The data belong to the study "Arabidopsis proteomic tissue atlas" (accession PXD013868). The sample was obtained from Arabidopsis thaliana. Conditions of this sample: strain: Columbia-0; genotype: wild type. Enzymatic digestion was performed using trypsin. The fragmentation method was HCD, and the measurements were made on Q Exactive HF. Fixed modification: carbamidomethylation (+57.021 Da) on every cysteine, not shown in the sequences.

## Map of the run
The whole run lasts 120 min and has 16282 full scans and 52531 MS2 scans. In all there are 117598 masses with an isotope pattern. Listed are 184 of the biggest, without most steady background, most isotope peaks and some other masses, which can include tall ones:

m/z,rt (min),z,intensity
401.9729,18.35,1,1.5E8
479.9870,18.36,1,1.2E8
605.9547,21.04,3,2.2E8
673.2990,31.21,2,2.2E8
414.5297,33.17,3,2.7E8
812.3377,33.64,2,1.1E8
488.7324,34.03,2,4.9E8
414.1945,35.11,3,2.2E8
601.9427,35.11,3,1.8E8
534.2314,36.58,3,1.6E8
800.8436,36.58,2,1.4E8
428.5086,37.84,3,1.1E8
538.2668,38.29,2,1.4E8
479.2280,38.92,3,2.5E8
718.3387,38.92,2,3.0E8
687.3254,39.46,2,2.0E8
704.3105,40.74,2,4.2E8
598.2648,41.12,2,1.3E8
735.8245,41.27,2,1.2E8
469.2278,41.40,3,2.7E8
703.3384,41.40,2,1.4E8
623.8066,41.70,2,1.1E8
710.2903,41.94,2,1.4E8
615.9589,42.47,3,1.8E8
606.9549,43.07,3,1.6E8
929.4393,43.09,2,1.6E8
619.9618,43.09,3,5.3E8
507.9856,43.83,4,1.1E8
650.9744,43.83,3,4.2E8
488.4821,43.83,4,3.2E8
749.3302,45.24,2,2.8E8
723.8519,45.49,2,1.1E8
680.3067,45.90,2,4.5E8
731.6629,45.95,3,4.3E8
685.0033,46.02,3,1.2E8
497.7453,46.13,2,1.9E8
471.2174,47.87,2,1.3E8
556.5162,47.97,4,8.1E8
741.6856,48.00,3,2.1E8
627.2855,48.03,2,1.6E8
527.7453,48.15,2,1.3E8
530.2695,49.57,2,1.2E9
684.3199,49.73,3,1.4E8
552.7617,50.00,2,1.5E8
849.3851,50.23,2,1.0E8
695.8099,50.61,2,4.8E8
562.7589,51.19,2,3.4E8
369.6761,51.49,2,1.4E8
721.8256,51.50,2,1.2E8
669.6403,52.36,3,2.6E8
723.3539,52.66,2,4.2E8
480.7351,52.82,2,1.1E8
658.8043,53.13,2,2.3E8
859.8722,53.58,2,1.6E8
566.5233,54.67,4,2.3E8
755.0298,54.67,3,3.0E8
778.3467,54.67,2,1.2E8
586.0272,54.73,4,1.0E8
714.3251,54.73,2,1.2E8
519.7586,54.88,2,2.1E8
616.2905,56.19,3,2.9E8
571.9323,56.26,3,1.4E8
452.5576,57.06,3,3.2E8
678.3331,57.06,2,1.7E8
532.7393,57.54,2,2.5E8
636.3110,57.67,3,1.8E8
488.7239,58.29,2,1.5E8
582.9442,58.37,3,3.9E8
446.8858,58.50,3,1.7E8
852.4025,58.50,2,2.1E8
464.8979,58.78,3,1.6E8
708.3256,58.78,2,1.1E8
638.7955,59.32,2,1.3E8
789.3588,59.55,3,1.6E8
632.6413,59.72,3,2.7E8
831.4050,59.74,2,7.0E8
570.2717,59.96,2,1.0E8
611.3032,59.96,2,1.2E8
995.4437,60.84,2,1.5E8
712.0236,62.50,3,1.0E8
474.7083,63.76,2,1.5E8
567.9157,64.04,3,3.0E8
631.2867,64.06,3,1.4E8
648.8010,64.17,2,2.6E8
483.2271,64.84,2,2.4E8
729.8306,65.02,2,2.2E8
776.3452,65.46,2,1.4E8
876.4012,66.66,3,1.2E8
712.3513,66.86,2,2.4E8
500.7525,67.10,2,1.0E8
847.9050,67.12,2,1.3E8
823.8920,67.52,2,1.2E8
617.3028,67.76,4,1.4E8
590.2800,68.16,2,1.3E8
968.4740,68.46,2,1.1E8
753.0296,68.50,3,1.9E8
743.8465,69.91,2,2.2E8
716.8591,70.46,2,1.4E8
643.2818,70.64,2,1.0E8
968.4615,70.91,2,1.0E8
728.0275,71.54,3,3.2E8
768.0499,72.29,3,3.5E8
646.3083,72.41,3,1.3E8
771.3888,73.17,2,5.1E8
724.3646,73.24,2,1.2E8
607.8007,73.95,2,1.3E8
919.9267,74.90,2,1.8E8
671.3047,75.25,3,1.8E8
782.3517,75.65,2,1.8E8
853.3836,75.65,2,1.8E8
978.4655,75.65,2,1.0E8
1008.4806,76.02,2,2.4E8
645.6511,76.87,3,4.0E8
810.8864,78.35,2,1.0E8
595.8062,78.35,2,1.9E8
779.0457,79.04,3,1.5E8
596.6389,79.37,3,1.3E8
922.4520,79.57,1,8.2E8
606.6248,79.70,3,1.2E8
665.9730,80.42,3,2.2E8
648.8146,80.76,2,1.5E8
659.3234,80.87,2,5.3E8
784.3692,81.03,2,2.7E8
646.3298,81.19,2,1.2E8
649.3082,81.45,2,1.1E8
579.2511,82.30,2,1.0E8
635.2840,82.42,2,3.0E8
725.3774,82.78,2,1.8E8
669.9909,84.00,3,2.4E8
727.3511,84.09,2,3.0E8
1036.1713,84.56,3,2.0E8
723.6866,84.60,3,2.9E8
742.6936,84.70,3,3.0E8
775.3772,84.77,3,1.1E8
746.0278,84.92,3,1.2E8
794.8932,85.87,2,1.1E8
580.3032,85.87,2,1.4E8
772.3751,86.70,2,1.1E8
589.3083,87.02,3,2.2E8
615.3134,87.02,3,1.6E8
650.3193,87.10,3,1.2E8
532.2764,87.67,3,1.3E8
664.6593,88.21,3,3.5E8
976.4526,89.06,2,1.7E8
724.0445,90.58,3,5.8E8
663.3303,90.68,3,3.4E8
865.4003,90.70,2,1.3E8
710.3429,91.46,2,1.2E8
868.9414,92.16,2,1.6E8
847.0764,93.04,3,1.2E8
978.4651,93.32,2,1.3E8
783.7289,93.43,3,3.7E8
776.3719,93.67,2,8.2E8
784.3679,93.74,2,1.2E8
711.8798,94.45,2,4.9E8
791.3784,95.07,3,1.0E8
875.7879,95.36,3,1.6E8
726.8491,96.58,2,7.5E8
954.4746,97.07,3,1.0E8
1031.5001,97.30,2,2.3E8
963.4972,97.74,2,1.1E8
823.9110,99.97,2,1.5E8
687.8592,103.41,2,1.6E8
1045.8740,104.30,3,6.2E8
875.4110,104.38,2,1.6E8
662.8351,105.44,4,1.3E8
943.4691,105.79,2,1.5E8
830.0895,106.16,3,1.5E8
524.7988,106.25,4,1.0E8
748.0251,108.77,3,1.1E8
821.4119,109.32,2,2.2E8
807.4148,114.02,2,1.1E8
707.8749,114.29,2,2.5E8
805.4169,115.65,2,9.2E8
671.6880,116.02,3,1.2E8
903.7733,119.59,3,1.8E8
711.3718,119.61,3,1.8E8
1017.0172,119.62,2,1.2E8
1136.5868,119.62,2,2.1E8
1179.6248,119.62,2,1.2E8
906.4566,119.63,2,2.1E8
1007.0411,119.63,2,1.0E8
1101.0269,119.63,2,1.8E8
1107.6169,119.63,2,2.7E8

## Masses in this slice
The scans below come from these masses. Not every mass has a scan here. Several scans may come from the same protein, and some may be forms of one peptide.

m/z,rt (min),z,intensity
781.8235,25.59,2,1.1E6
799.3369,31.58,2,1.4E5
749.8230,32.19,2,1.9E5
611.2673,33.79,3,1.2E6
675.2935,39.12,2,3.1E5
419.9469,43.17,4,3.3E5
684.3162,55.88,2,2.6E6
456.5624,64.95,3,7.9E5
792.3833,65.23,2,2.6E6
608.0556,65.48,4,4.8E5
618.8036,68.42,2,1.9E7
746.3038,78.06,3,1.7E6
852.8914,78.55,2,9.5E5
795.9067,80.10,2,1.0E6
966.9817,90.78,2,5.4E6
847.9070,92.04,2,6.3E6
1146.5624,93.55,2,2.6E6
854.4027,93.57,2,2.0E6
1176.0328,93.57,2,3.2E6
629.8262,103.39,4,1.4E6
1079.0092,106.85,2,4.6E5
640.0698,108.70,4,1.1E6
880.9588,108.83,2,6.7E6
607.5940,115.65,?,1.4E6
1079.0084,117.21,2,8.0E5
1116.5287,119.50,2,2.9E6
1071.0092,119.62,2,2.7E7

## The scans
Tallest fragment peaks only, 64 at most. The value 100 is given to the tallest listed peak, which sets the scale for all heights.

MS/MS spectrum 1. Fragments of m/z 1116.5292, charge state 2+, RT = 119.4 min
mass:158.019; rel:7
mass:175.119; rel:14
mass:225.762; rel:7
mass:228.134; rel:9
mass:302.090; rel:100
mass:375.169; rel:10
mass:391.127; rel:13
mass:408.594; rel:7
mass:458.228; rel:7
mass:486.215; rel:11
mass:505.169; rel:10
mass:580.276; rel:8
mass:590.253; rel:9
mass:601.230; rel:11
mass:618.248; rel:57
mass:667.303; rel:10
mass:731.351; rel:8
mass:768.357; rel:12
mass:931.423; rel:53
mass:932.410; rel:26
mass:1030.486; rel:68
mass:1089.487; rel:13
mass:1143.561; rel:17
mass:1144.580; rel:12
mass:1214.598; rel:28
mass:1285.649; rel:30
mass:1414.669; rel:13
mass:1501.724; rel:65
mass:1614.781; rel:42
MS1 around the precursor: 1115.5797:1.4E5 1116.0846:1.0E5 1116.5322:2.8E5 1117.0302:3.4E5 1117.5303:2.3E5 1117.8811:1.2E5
Best candidate: DQM[Oxidation]NLLSEAAIVYTSEFER, probability 0.99
Peak identities: 175.119 is y1, 228.134 is int(NL), 375.169 is int(M[Oxidation]NL), 391.127 is b3, 505.169 is b4, 580.276 is y4, 601.230 is b5-17, 618.248 is b5, 667.303 is y5, 731.351 is b6, 768.357 is y6, 931.423 is y7, 1030.486 is y8, 1089.487 is b10, 1143.561 is y9, 1214.598 is y10, 1285.649 is y11, 1414.669 is y12, 1501.724 is y13, 1614.781 is y14

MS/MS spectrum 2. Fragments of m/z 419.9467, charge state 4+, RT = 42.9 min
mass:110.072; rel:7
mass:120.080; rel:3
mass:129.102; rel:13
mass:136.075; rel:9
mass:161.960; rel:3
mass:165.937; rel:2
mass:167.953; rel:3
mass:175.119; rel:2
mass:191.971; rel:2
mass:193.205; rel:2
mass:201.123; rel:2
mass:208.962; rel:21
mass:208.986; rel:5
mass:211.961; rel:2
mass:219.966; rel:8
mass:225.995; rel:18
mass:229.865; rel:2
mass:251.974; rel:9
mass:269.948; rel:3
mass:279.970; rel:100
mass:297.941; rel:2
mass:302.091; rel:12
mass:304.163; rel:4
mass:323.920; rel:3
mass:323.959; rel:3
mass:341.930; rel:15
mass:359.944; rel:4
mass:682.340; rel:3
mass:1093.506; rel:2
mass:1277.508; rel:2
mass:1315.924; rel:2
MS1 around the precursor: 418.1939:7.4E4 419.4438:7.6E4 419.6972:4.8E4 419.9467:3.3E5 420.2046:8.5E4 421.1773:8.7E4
Best candidate: no confident match

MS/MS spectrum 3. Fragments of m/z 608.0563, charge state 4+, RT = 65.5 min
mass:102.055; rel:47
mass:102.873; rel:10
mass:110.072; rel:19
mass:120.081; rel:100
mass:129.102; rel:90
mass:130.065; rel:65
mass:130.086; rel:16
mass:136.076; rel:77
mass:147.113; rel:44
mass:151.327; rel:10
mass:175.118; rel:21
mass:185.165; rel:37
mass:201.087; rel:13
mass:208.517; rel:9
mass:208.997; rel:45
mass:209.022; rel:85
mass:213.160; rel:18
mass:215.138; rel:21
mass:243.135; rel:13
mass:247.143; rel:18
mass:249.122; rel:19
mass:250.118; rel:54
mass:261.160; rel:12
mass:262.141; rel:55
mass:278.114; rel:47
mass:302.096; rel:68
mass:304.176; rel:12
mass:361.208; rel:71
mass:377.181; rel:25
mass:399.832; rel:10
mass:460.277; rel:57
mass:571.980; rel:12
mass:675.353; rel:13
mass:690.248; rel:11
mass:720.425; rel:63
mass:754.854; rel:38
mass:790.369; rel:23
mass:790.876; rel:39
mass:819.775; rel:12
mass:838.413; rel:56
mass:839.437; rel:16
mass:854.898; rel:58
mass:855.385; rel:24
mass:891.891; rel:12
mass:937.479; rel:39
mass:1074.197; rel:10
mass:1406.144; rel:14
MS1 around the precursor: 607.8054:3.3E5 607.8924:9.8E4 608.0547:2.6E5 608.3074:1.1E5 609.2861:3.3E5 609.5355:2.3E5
Best candidate: KIGEASEENIHEGNAELFVVDK at M+1, probability 0.90
Peak identities: 102.055 is imm E, 110.072 is imm H, 120.081 is imm F, 129.102 is y1-18, 130.086 is y1-17, 147.113 is y1, 262.141 is y2, 304.176 is y5^2+, 361.208 is y3, 460.277 is y4, 720.425 is y6, 754.854 is b14^2+, 790.369 is b15^2+, 790.876 is b15^2+ 13C, 854.898 is b16^2+

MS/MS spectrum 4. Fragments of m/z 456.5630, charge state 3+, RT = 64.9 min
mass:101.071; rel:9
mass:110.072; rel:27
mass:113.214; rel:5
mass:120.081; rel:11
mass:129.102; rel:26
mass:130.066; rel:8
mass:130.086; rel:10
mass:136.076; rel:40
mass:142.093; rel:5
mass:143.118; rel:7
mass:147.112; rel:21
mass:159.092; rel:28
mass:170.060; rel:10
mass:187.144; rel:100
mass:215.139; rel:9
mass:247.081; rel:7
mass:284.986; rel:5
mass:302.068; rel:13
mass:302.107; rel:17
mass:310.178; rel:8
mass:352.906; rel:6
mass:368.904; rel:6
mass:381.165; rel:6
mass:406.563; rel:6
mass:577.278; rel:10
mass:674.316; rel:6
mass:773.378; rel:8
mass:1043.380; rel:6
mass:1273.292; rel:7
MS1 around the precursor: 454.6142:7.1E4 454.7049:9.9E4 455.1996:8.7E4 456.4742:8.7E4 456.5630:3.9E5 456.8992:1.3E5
Best candidate: TLWGHVSNYYK, probability 0.99
Peak identities: 110.072 is imm H, 129.102 is y1-18, 130.086 is y1-17, 136.076 is imm Y, 147.112 is y1, 159.092 is imm W, 187.144 is a2, 215.139 is b2, 310.178 is y2, 381.165 is int(WGH), 577.278 is y9^2+, 674.316 is y5, 773.378 is y6

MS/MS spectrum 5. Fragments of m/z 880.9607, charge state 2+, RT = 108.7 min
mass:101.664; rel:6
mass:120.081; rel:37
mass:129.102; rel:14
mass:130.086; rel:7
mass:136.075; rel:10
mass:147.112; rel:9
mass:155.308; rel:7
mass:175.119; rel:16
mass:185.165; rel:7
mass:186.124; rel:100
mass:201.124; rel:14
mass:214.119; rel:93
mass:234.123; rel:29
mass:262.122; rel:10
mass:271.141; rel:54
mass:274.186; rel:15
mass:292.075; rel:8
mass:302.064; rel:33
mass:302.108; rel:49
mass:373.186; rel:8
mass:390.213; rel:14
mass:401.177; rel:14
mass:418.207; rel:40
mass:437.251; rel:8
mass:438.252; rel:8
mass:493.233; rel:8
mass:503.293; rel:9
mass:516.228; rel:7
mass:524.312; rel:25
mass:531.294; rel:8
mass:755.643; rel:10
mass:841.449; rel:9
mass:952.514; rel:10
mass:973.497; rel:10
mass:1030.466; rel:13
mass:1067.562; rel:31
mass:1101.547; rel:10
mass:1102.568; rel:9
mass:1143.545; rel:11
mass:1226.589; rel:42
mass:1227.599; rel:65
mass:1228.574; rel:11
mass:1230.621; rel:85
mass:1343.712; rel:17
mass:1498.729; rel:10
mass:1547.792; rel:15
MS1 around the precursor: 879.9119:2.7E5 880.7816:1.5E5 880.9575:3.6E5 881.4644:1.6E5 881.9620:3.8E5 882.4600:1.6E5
Best candidate: NVGFIYDVTDITLYK, probability 0.99
Peak identities: 120.081 is imm F, 129.102 is y1-18, 130.086 is y1-17, 136.075 is imm Y, 147.112 is y1, 186.124 is a2, 201.124 is int(VT), 214.119 is b2, 271.141 is b3, 390.213 is a4, 401.177 is b4-17, 418.207 is b4, 524.312 is y4, 531.294 is b5, 1067.562 is y9, 1230.621 is y10, 1343.712 is y11, 1547.792 is y13

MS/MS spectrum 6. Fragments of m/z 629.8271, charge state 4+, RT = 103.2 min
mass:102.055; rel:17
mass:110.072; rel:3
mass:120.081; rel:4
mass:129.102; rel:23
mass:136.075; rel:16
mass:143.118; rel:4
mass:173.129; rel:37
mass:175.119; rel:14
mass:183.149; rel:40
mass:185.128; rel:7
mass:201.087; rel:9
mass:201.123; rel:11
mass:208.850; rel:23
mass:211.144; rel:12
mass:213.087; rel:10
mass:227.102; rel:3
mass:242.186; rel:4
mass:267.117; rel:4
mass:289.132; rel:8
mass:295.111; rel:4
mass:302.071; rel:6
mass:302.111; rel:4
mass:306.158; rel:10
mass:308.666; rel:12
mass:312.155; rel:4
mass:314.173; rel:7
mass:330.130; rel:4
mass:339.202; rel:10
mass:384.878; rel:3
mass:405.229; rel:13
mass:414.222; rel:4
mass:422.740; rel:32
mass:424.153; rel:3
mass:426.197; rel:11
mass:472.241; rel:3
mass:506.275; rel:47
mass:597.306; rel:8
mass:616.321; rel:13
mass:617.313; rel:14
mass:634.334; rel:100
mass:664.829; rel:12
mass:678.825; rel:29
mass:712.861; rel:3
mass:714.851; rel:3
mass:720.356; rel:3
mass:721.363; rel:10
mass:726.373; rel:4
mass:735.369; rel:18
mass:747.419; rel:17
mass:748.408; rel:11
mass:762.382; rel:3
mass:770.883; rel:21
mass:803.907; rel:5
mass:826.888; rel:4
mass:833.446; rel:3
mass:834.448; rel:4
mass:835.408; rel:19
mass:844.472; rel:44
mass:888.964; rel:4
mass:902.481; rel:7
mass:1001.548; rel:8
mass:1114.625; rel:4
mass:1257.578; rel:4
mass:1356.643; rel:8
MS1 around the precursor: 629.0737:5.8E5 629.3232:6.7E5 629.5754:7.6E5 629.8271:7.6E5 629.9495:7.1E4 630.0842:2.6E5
Best candidate: LKEDLDDNWEVLAEPIQTVMR at M+2, probability 0.85
Peak identities: 102.055 is imm E, 173.129 is int(TV-28), 175.119 is y1, 183.149 is int(PI-28), 185.128 is int(LA), 201.087 is int(AE), 201.123 is int(TV), 211.144 is int(PI), 227.102 is int(EP), 242.186 is b2, 289.132 is y2-17, 306.158 is y2, 308.666 is y5-18^2+, 314.173 is int(LAE), 339.202 is int(PIQ), 405.229 is y3, 414.222 is y7-17^2+, 422.740 is y7^2+, 506.275 is y4, 616.321 is y5-18, 617.313 is y5-17, 634.334 is y5, 747.419 is y6, 826.888 is b14-18^2+, 844.472 is y7

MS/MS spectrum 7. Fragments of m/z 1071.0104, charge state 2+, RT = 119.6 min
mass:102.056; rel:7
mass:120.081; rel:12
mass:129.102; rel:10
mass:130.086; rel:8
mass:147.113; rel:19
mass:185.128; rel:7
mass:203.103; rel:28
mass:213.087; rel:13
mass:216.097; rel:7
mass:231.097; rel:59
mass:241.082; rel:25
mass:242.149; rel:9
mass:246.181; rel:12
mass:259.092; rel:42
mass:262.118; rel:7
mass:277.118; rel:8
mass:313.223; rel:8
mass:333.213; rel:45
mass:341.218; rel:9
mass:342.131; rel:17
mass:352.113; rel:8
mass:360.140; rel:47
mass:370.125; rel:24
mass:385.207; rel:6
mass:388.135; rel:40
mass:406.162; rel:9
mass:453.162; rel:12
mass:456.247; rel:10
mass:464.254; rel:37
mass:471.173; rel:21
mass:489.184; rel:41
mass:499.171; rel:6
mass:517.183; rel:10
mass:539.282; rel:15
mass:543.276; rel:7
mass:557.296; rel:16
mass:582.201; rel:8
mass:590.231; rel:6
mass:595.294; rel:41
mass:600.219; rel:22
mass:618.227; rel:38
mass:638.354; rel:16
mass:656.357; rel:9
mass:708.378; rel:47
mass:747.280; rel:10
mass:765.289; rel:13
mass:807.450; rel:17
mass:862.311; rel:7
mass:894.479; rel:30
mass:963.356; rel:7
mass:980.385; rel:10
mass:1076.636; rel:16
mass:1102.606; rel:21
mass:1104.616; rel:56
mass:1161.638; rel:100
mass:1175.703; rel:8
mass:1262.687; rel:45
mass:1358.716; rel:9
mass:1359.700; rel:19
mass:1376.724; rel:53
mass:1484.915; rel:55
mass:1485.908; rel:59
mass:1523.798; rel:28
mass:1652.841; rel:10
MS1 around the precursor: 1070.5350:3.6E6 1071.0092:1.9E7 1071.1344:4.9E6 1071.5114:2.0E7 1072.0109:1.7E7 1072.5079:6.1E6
Best candidate: TEEEEFNTGPLSVLMMSVK, probability 0.99
Peak identities: 102.056 is imm E, 120.081 is imm F, 129.102 is y1-18, 130.086 is y1-17, 147.113 is y1, 203.103 is a2, 213.087 is b2-18, 216.097 is int(NT), 231.097 is b2, 241.082 is int(EE-18), 246.181 is y2, 259.092 is int(EE), 262.118 is int(FN), 277.118 is int(EF), 333.213 is y3, 342.131 is b3-18, 360.140 is b3, 370.125 is int(EEE-18), 388.135 is int(EEE), 406.162 is int(EEF), 464.254 is y4, 471.173 is b4-18, 489.184 is b4, 590.231 is a5, 595.294 is y5, 600.219 is b5-18, 618.227 is b5, 708.378 is y6, 747.280 is b6-18, 765.289 is b6, 807.450 is y7, 862.311 is b7-17, 894.479 is y8, 963.356 is b8-17, 980.385 is b8, 1104.616 is y10, 1161.638 is y11, 1262.687 is y12, 1358.716 is y13-18, 1359.700 is y13-17, 1376.724 is y13, 1523.798 is y14, 1652.841 is y15

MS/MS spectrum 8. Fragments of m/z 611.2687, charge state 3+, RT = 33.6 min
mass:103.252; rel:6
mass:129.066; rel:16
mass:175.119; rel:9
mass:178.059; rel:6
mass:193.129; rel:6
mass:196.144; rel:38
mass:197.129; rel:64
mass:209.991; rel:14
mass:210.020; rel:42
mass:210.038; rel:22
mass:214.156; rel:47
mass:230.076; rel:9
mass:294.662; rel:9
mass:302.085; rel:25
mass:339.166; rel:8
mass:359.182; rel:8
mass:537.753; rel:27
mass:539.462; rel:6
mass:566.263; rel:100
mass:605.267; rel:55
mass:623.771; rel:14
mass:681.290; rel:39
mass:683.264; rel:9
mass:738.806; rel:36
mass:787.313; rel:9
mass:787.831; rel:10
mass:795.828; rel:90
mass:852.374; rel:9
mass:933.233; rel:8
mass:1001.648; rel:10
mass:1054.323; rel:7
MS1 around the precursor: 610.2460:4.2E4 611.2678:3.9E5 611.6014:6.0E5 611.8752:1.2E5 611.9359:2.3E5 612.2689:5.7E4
Best candidate: QINDDDGPMEEQRER, probability 0.99
Peak identities: 175.119 is y1, 214.156 is a2, 230.076 is int(ND), 294.662 is y4^2+, 339.166 is b3-17, 359.182 is y5^2+, 537.753 is y8^2+, 566.263 is y9^2+, 605.267 is precursor-18^3+, 623.771 is y10^2+, 681.290 is y11^2+, 683.264 is b6-18, 738.806 is y12^2+, 787.313 is y13-17^2+, 795.828 is y13^2+, 852.374 is y14^2+

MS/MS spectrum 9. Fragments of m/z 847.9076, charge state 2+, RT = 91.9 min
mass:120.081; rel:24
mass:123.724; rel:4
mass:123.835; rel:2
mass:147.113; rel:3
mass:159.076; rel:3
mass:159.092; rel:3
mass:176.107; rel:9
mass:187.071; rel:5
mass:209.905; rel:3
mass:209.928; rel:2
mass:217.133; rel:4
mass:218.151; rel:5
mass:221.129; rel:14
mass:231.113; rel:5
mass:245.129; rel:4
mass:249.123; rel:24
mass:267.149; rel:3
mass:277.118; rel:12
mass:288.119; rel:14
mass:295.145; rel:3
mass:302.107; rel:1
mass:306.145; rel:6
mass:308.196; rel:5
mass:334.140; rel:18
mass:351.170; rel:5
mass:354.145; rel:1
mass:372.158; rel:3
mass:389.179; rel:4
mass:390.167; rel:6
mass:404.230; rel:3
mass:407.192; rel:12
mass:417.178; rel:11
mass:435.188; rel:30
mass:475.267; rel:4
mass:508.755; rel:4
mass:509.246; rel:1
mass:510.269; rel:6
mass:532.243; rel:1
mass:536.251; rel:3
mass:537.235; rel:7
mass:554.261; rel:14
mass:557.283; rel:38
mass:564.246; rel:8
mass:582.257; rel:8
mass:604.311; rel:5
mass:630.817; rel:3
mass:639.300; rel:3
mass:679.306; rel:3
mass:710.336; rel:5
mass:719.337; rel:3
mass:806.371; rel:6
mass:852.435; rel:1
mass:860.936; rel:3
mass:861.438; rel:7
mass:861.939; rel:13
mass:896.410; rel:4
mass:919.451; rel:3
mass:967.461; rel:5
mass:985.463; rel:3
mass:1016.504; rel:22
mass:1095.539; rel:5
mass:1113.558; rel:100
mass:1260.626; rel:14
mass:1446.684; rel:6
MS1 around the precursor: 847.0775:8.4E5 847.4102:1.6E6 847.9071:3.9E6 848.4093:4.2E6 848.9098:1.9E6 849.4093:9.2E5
Best candidate: FTGEFPPLSDEAWAK, probability 0.99
Peak identities: 120.081 is imm F, 147.113 is y1, 159.076 is int(TG), 159.092 is imm W, 187.071 is int(GE), 217.133 is int(FP-28), 218.151 is y2, 221.129 is a2, 231.113 is b2-18, 245.129 is int(FP), 249.123 is b2, 277.118 is int(EF), 288.119 is int(TGE), 306.145 is b3, 308.196 is int(PPL), 334.140 is int(GEF), 404.230 is y3, 407.192 is a4, 417.178 is b4-18, 435.188 is b4, 475.267 is y4, 508.755 is y9^2+, 554.261 is a5, 557.283 is y10^2+, 564.246 is b5-18, 582.257 is b5, 604.311 is y5, 630.817 is y11^2+, 639.300 is int(PPLSDE), 679.306 is b6, 719.337 is y6, 806.371 is y7, 919.451 is y8, 1016.504 is y9, 1095.539 is y10-18, 1113.558 is y10, 1260.626 is y11, 1446.684 is y13

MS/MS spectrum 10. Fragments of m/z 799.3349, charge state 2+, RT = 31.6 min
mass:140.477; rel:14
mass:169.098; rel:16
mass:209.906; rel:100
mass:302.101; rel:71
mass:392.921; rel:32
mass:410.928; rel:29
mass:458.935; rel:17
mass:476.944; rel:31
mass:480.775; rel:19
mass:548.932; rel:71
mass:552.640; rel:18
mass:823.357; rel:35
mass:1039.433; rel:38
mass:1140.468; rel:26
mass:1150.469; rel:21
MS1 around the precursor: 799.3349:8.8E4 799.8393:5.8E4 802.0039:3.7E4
Best candidate: VNDETSEGTTMEER, probability 0.60
Peak identities: 823.357 is y7, 1039.433 is y9, 1140.468 is y10

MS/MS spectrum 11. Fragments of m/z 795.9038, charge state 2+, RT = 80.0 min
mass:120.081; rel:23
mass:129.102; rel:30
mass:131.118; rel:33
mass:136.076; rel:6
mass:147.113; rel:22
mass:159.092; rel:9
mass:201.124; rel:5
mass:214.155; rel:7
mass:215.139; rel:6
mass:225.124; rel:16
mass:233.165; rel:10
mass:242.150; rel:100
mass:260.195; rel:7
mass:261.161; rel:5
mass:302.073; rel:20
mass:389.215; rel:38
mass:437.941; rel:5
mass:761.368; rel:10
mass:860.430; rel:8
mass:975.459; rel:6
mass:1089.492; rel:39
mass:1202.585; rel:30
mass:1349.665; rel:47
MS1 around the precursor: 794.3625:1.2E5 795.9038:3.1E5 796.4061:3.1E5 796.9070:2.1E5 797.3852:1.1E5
Best candidate: LQFLNDVNEEEIK, probability 0.99
Peak identities: 120.081 is imm F, 129.102 is y1-18, 147.113 is y1, 214.155 is a2, 225.124 is b2-17, 233.165 is int(FL-28), 242.150 is b2, 260.195 is y2, 261.161 is int(FL), 389.215 is b3, 761.368 is y6, 860.430 is y7, 975.459 is y8, 1089.492 is y9, 1202.585 is b10, 1349.665 is y11

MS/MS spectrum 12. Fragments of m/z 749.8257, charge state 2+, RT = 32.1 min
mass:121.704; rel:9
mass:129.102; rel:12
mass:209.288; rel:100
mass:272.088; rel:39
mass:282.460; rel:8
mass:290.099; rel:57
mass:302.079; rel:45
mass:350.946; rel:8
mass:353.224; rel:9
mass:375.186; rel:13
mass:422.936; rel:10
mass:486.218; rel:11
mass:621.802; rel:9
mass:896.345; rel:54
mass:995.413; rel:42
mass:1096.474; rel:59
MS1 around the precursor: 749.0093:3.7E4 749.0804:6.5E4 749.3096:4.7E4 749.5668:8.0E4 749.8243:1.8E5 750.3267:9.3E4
Best candidate: SSDITVSSDDEESK, probability 0.90
Peak identities: 129.102 is y1-18, 272.088 is b3-18, 290.099 is b3, 375.186 is int(TVSS), 486.218 is b5-18, 896.345 is y8, 995.413 is y9, 1096.474 is y10

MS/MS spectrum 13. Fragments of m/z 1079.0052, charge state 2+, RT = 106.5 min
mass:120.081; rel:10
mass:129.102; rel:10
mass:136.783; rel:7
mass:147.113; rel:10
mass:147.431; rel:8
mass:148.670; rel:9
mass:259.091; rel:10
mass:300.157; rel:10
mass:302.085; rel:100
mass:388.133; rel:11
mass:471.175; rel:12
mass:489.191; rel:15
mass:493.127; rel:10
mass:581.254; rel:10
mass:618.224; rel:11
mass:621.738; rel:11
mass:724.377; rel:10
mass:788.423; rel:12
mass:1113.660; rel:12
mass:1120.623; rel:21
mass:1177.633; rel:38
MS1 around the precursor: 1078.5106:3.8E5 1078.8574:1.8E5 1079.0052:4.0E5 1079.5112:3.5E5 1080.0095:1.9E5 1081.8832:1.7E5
Best candidate: TEEEEFNTGPLSVLM[Oxidation]MSVK, probability 0.45 / TEEEEFNTGPLSVLMM[Oxidation]SVK, probability 0.45
Peak identities under the best match: 120.081 is imm F, 129.102 is y1-18, 147.113 is y1, 471.175 is b4-18, 489.191 is b4, 618.224 is b5, 724.377 is y6, 1120.623 is y10, 1177.633 is y11

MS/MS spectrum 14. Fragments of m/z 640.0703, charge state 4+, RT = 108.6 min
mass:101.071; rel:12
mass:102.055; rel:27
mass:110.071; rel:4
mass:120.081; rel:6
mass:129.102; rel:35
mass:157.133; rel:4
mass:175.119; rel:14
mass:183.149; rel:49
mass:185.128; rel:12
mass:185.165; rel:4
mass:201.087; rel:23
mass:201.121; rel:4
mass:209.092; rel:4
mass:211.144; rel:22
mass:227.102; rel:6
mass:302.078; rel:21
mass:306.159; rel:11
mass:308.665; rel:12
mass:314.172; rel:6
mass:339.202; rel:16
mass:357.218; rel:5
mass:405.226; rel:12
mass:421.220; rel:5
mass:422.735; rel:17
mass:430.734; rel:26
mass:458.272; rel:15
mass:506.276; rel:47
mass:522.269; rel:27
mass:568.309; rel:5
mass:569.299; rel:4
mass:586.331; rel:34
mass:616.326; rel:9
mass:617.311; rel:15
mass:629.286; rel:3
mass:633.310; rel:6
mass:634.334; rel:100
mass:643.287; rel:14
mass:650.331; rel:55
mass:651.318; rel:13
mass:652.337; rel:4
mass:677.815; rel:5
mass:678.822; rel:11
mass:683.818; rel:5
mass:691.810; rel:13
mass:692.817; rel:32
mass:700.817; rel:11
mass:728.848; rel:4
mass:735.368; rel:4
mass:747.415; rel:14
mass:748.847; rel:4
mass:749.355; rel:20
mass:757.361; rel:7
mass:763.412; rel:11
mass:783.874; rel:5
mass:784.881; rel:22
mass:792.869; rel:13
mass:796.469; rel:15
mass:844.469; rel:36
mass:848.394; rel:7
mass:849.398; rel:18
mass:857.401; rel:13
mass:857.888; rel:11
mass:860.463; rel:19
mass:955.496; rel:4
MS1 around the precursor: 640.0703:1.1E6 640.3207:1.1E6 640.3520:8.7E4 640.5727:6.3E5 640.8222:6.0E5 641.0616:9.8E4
Best candidate: [Carbamyl]-LKEDLDDNWEVLAEPIQTVMR, probability 0.70
Peak identities: 101.071 is imm Q, 102.055 is imm E, 129.102 is a1, 175.119 is y1, 306.159 is y2, 308.665 is y5-18^2+, 314.172 is int(LAE), 339.202 is int(PIQ), 405.226 is y3, 422.735 is y7^2+, 506.276 is y4, 616.326 is y5-18, 617.311 is y5-17, 634.334 is y5, 691.810 is b11-18^2+, 700.817 is b11^2+, 747.415 is y6, 748.847 is b12-17^2+, 757.361 is b6, 783.874 is b13-18^2+, 792.869 is b13^2+, 844.469 is y7, 848.394 is b14-18^2+, 857.401 is b14^2+, 955.496 is y8-18

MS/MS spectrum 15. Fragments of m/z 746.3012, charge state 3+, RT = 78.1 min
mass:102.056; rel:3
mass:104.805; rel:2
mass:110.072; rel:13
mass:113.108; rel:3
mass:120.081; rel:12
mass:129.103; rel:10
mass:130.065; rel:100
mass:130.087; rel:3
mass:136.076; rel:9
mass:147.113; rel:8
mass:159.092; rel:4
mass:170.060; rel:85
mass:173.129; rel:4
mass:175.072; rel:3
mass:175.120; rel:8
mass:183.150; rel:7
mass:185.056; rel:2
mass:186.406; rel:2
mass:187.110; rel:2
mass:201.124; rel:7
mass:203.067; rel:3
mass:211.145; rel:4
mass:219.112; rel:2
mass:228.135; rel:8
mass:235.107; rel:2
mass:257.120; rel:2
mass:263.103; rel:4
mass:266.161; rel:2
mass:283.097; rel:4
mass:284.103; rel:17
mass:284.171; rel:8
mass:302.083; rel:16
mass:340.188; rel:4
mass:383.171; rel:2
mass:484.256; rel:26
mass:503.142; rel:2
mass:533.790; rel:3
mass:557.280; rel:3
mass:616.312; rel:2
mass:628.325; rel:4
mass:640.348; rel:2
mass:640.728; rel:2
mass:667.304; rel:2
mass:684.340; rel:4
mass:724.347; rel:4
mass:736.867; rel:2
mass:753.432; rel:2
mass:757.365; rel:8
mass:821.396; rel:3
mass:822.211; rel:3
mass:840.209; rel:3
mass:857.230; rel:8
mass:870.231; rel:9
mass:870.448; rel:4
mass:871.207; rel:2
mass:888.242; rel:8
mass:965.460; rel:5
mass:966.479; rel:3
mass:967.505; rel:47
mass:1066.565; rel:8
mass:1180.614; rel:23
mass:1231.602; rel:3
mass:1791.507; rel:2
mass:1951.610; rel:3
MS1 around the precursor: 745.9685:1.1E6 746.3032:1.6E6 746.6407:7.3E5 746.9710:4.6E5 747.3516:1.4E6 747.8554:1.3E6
Best candidate: none found

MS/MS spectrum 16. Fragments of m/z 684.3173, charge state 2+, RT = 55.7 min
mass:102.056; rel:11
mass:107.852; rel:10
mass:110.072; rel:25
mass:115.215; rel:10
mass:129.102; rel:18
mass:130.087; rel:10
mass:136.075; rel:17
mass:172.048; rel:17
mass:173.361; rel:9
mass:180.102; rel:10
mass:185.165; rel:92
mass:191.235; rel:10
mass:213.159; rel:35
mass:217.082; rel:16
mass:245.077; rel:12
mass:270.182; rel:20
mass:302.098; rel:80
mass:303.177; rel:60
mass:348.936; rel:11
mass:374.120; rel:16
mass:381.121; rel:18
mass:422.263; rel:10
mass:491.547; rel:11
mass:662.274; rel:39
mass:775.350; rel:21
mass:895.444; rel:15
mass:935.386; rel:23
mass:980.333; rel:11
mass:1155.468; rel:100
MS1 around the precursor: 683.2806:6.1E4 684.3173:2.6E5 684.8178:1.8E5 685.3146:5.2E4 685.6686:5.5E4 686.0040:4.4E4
Best candidate: LVGYCIEDDQR, probability 0.99
Peak identities: 102.056 is imm E, 136.075 is imm Y, 185.165 is a2, 213.159 is b2, 217.082 is int(ED-28), 245.077 is int(ED), 270.182 is b3, 303.177 is y2, 381.121 is int(GYC), 662.274 is y5, 775.350 is y6, 935.386 is y7, 1155.468 is y9

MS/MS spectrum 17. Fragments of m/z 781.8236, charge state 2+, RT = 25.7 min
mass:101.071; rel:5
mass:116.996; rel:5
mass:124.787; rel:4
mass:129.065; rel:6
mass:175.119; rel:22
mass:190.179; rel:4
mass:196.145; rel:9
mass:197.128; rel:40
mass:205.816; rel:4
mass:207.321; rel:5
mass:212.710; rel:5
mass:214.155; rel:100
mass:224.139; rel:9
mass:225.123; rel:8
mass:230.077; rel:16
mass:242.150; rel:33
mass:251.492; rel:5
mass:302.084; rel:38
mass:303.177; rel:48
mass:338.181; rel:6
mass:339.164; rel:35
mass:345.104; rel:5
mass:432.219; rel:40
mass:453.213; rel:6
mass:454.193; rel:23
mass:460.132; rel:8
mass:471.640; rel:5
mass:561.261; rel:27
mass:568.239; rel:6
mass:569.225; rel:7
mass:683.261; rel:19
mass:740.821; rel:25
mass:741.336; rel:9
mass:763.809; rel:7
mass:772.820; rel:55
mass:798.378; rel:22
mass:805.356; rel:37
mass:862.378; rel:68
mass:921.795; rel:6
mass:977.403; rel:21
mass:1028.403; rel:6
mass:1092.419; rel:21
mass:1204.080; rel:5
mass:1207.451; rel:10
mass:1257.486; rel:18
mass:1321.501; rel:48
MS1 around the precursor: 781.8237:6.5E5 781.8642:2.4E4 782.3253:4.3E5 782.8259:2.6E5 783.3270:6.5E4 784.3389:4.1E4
Best candidate: QINDDDGPM[Oxidation]EEQR, probability 0.99
Peak identities: 101.071 is a1, 175.119 is y1, 214.155 is a2, 224.139 is b2-18, 225.123 is b2-17, 230.077 is int(ND), 242.150 is b2, 303.177 is y2, 338.181 is b3-18, 339.164 is b3-17, 345.104 is int(NDD), 432.219 is y3, 453.213 is b4-18, 454.193 is b4-17, 460.132 is int(NDDD), 561.261 is y4, 568.239 is b5-18, 569.225 is b5-17, 683.261 is b6-18, 772.820 is precursor-18^2+, 798.378 is y7-64, 805.356 is y6, 862.378 is y7, 977.403 is y8, 1092.419 is y9, 1207.451 is y10, 1321.501 is y11

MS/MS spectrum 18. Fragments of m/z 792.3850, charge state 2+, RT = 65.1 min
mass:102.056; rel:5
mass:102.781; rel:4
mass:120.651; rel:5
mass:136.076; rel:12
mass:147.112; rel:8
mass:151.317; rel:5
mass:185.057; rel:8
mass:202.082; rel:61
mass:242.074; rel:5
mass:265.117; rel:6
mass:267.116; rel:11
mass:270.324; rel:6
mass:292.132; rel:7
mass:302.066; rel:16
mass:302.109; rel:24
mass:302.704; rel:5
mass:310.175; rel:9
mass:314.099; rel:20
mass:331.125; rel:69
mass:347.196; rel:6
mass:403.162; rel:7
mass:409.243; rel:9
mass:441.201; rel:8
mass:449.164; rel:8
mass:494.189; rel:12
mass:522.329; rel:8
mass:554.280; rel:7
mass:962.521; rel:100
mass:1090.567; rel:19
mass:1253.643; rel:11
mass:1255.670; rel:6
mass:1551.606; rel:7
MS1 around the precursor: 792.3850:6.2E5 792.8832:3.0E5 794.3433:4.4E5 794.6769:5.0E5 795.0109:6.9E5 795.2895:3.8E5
Best candidate: SNEYQPDEVIVYK, probability 0.99
Peak identities: 102.056 is imm E, 136.076 is imm Y, 147.112 is y1, 185.057 is b2-17, 202.082 is b2, 310.175 is y2, 314.099 is b3-17, 331.125 is b3, 409.243 is y3, 441.201 is int(PDEV), 494.189 is b4, 522.329 is y4, 554.280 is int(PDEVI), 962.521 is y8, 1090.567 is y9, 1253.643 is y10

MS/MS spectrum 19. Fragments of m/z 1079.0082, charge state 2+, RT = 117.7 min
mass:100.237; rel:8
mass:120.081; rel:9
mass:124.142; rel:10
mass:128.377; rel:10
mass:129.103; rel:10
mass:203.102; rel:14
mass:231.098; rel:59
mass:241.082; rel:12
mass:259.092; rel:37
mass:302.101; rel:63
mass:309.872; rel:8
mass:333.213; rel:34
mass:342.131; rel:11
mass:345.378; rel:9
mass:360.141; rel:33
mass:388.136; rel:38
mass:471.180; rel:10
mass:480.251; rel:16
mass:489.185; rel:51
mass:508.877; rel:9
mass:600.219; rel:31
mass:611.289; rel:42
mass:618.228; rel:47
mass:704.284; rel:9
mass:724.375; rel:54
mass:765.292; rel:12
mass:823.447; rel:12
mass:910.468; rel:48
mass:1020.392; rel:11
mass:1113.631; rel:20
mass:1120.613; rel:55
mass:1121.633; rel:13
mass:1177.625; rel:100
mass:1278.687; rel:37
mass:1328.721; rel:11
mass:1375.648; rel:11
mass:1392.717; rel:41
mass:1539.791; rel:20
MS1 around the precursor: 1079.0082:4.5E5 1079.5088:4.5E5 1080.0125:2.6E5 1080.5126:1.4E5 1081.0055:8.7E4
Against scan 7, the neutral mass is about 16.00 Da heavier. The peaks in common include that scan's b2, b3, b4, b5, b6 and y3. Moved by the same mass: scan 7's y4 to 480.251, y5 to 611.289, y6 to 724.375, y7 to 823.447, y8 to 910.468.
Best candidate: TEEEEFNTGPLSVLMM[Oxidation]SVK, probability 0.98
Peak identities: 120.081 is imm F, 129.103 is y1-18, 203.102 is a2, 231.098 is b2, 241.082 is int(EE-18), 259.092 is int(EE), 333.213 is y3, 342.131 is b3-18, 360.141 is b3, 388.136 is int(EEE), 471.180 is b4-18, 480.251 is y4, 489.185 is b4, 600.219 is b5-18, 611.289 is y5, 618.228 is b5, 724.375 is y6, 765.292 is b6, 823.447 is y7, 910.468 is y8, 1020.392 is b9-17, 1113.631 is y11-64, 1120.613 is y10, 1177.625 is y11, 1278.687 is y12, 1328.721 is y13-64, 1392.717 is y13, 1539.791 is y14

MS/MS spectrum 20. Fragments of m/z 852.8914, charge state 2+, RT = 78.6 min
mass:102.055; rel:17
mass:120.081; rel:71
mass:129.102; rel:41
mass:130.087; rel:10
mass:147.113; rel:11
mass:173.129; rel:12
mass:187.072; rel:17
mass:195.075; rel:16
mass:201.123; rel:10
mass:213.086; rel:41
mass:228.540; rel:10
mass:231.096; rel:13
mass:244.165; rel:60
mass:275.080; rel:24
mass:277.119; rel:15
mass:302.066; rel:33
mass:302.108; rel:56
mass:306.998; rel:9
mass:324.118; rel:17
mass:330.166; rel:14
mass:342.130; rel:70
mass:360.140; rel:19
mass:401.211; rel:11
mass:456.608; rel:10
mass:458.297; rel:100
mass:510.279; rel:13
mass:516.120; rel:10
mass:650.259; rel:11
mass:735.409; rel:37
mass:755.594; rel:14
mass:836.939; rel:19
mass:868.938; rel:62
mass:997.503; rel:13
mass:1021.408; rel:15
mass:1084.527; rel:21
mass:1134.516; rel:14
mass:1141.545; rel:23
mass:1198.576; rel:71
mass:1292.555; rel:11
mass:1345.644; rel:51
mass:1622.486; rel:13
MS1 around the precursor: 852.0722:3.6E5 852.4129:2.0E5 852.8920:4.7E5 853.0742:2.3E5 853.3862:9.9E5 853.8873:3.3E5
Best candidate: ETEFGGSDFGGYPTLK, probability 0.99
Peak identities: 102.055 is a1, 120.081 is imm F, 129.102 is y1-18, 130.087 is y1-17, 147.113 is y1, 213.086 is b2-18, 231.096 is b2, 277.119 is int(EF), 342.130 is b3-18, 360.140 is b3, 458.297 is y4, 735.409 is y7, 997.503 is y9, 1084.527 is y10, 1141.545 is y11, 1198.576 is y12, 1345.644 is y13

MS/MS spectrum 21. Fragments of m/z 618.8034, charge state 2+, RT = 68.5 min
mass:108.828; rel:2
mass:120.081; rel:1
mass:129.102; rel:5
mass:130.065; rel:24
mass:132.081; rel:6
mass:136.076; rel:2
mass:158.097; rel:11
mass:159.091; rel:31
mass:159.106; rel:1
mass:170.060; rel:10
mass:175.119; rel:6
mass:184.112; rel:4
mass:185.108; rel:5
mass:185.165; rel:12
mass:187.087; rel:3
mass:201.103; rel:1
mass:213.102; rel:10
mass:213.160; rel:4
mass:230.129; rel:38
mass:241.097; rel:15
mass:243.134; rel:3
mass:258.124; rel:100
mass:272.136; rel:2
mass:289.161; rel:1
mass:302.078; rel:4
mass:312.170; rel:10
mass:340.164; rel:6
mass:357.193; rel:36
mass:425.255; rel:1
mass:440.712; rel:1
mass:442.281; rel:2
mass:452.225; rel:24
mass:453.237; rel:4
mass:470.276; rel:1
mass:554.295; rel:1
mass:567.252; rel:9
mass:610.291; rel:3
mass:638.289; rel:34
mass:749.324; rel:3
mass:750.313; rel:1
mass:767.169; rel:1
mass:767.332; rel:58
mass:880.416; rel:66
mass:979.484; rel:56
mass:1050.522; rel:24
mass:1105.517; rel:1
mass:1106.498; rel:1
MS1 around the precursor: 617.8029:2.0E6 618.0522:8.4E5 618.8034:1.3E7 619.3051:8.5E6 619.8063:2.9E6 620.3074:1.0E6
Best candidate: WAVIEADYNR, probability 0.99
Peak identities: 136.076 is imm Y, 159.091 is imm W, 175.119 is y1, 185.165 is int(VI-28), 213.160 is int(VI), 230.129 is a2, 243.134 is int(IE), 258.124 is b2, 272.136 is y2-17, 289.161 is y2, 357.193 is b3, 440.712 is y7^2+, 442.281 is a4, 452.225 is y3, 470.276 is b4, 567.252 is y4, 610.291 is precursor-17^2+, 638.289 is y5, 749.324 is y6-18, 750.313 is y6-17, 767.332 is y6, 880.416 is y7, 979.484 is y8, 1050.522 is y9

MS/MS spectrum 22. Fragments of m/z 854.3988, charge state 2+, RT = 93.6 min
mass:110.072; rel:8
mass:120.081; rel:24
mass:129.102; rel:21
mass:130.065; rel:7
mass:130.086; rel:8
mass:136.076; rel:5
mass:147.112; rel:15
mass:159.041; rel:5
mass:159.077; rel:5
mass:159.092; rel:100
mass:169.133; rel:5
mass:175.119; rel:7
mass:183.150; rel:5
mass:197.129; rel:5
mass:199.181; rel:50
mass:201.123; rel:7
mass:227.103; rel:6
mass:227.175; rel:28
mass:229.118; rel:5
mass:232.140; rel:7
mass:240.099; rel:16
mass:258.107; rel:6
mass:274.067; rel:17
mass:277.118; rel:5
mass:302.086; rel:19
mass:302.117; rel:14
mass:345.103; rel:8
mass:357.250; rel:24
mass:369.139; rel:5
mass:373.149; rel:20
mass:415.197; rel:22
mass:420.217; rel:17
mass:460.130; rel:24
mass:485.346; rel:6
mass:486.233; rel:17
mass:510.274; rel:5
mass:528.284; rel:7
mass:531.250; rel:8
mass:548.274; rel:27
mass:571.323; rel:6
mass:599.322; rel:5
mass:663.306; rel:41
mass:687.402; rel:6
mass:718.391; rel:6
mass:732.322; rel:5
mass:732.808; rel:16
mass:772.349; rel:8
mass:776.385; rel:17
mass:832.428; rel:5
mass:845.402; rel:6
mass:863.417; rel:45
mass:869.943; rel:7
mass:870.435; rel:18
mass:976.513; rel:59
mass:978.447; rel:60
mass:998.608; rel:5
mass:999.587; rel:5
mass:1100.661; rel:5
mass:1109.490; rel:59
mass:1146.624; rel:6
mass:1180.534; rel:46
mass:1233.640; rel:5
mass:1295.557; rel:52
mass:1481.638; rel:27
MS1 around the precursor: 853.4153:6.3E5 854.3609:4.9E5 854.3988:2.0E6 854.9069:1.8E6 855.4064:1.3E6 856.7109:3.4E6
Best candidate: LLWDAMDSIDQSTGR, probability 0.90
Peak identities: 159.077 is int(TG), 159.092 is imm W, 175.119 is y1, 199.181 is a2, 201.123 is int(SI), 227.175 is b2, 229.118 is int(ID), 232.140 is y2, 373.149 is int(WDA), 415.197 is int(LWD), 420.217 is y4, 486.233 is int(LWDA), 510.274 is b4-18, 528.284 is b4, 531.250 is y5-17, 548.274 is y5, 571.323 is a5, 599.322 is b5, 663.306 is y6, 732.322 is y13-18^2+, 732.808 is y13-17^2+, 776.385 is y7, 845.402 is b7, 863.417 is y8, 978.447 is y9, 1109.490 is y10, 1180.534 is y11, 1295.557 is y12, 1481.638 is y13

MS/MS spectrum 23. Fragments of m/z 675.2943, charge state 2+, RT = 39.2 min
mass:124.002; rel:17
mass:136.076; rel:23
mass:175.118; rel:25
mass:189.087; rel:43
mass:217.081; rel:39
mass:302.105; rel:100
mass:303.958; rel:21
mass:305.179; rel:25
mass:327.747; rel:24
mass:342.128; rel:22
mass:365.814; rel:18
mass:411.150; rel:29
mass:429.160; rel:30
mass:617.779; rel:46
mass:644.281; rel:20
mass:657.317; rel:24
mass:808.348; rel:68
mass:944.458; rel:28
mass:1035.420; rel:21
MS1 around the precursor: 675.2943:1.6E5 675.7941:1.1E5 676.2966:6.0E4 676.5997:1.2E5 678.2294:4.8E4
Best candidate: DPESIADHM[Oxidation]YR, probability 0.99
Peak identities: 136.076 is imm Y, 175.118 is y1, 342.128 is b3, 411.150 is b4-18, 429.160 is b4, 617.779 is y10^2+, 944.458 is y8-64

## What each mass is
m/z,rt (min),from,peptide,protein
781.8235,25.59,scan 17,QINDDDGPM[Oxidation]EEQR,TOPTELOMERE.1
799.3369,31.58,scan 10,VNDETSEGTTMEER (uncertain),"Pseudouridine synthase I TruA alpha/beta domain-containing protein (A0A654EMB0), if the peptide is right"
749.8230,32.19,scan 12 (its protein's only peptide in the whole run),SSDITVSSDDEESK,TOZ (rests on one peptide)
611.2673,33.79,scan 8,QINDDDGPMEEQRER,TOPTELOMERE.1
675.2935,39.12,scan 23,DPESIADHM[Oxidation]YR,5'-deoxynucleotidase (A0A178VVU6)
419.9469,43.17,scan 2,not assigned,-
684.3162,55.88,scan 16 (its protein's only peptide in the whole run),LVGYCIEDDQR,PBL34 (or a close relative) (rests on one peptide)
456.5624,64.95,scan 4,TLWGHVSNYYK,SEC6
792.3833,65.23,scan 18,SNEYQPDEVIVYK,Pseudouridine synthase I TruA alpha/beta domain-containing protein (A0A654EMB0)
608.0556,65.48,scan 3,KIGEASEENIHEGNAELFVVDK at M+1,Pseudouridine synthase I TruA alpha/beta domain-containing protein (A0A654EMB0)
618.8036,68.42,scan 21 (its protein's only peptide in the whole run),WAVIEADYNR,GTE4 (rests on one peptide)
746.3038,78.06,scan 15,not assigned,-
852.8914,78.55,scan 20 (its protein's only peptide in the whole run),ETEFGGSDFGGYPTLK,MUCI70 (rests on one peptide)
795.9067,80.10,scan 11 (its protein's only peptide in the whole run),LQFLNDVNEEEIK,At5g57250 (rests on one peptide)
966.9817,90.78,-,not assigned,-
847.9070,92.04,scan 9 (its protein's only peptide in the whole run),FTGEFPPLSDEAWAK,COX15 (rests on one peptide)
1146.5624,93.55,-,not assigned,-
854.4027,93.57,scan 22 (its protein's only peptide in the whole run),LLWDAMDSIDQSTGR,PCS2 (rests on one peptide)
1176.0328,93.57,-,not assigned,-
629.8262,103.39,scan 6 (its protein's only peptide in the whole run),LKEDLDDNWEVLAEPIQTVMR at M+2,Adenylosuccinate lyase (Q8RY94) (rests on one peptide)
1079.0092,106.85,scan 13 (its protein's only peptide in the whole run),TEEEEFNTGPLSVLM[Oxidation]MSVK (site uncertain),snRNP core protein D2 (A0A5S9XN75) (rests on one peptide)
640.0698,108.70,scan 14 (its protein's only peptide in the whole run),[Carbamyl]-LKEDLDDNWEVLAEPIQTVMR (uncertain),"Adenylosuccinate lyase (Q8RY94), if the peptide is right (rests on one peptide)"
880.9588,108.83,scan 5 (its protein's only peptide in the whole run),NVGFIYDVTDITLYK,At1g17620 (Q9FPI2) (rests on one peptide)
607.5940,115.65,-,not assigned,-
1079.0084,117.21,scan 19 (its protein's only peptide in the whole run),TEEEEFNTGPLSVLMM[Oxidation]SVK,snRNP core protein D2 (A0A5S9XN75) (rests on one peptide)
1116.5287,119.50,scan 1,DQM[Oxidation]NLLSEAAIVYTSEFER,TOPTELOMERE.1
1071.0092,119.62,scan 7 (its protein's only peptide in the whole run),TEEEEFNTGPLSVLMMSVK,snRNP core protein D2 (A0A5S9XN75) (rests on one peptide)

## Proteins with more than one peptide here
- Scans 1, 8 and 17: 3 peptides of Retinal-binding protein (TOPTELOMERE.1, F4K7W6). These scans cover residues 227-241 and 275-293 of its 479 residues.
- Scans 3 and 18: 2 peptides of Pseudouridine synthase I TruA alpha/beta domain-containing protein (At1g20370, A0A654EMB0). These scans cover residues 492-526 of its 549 residues. Scan 10 may belong here too.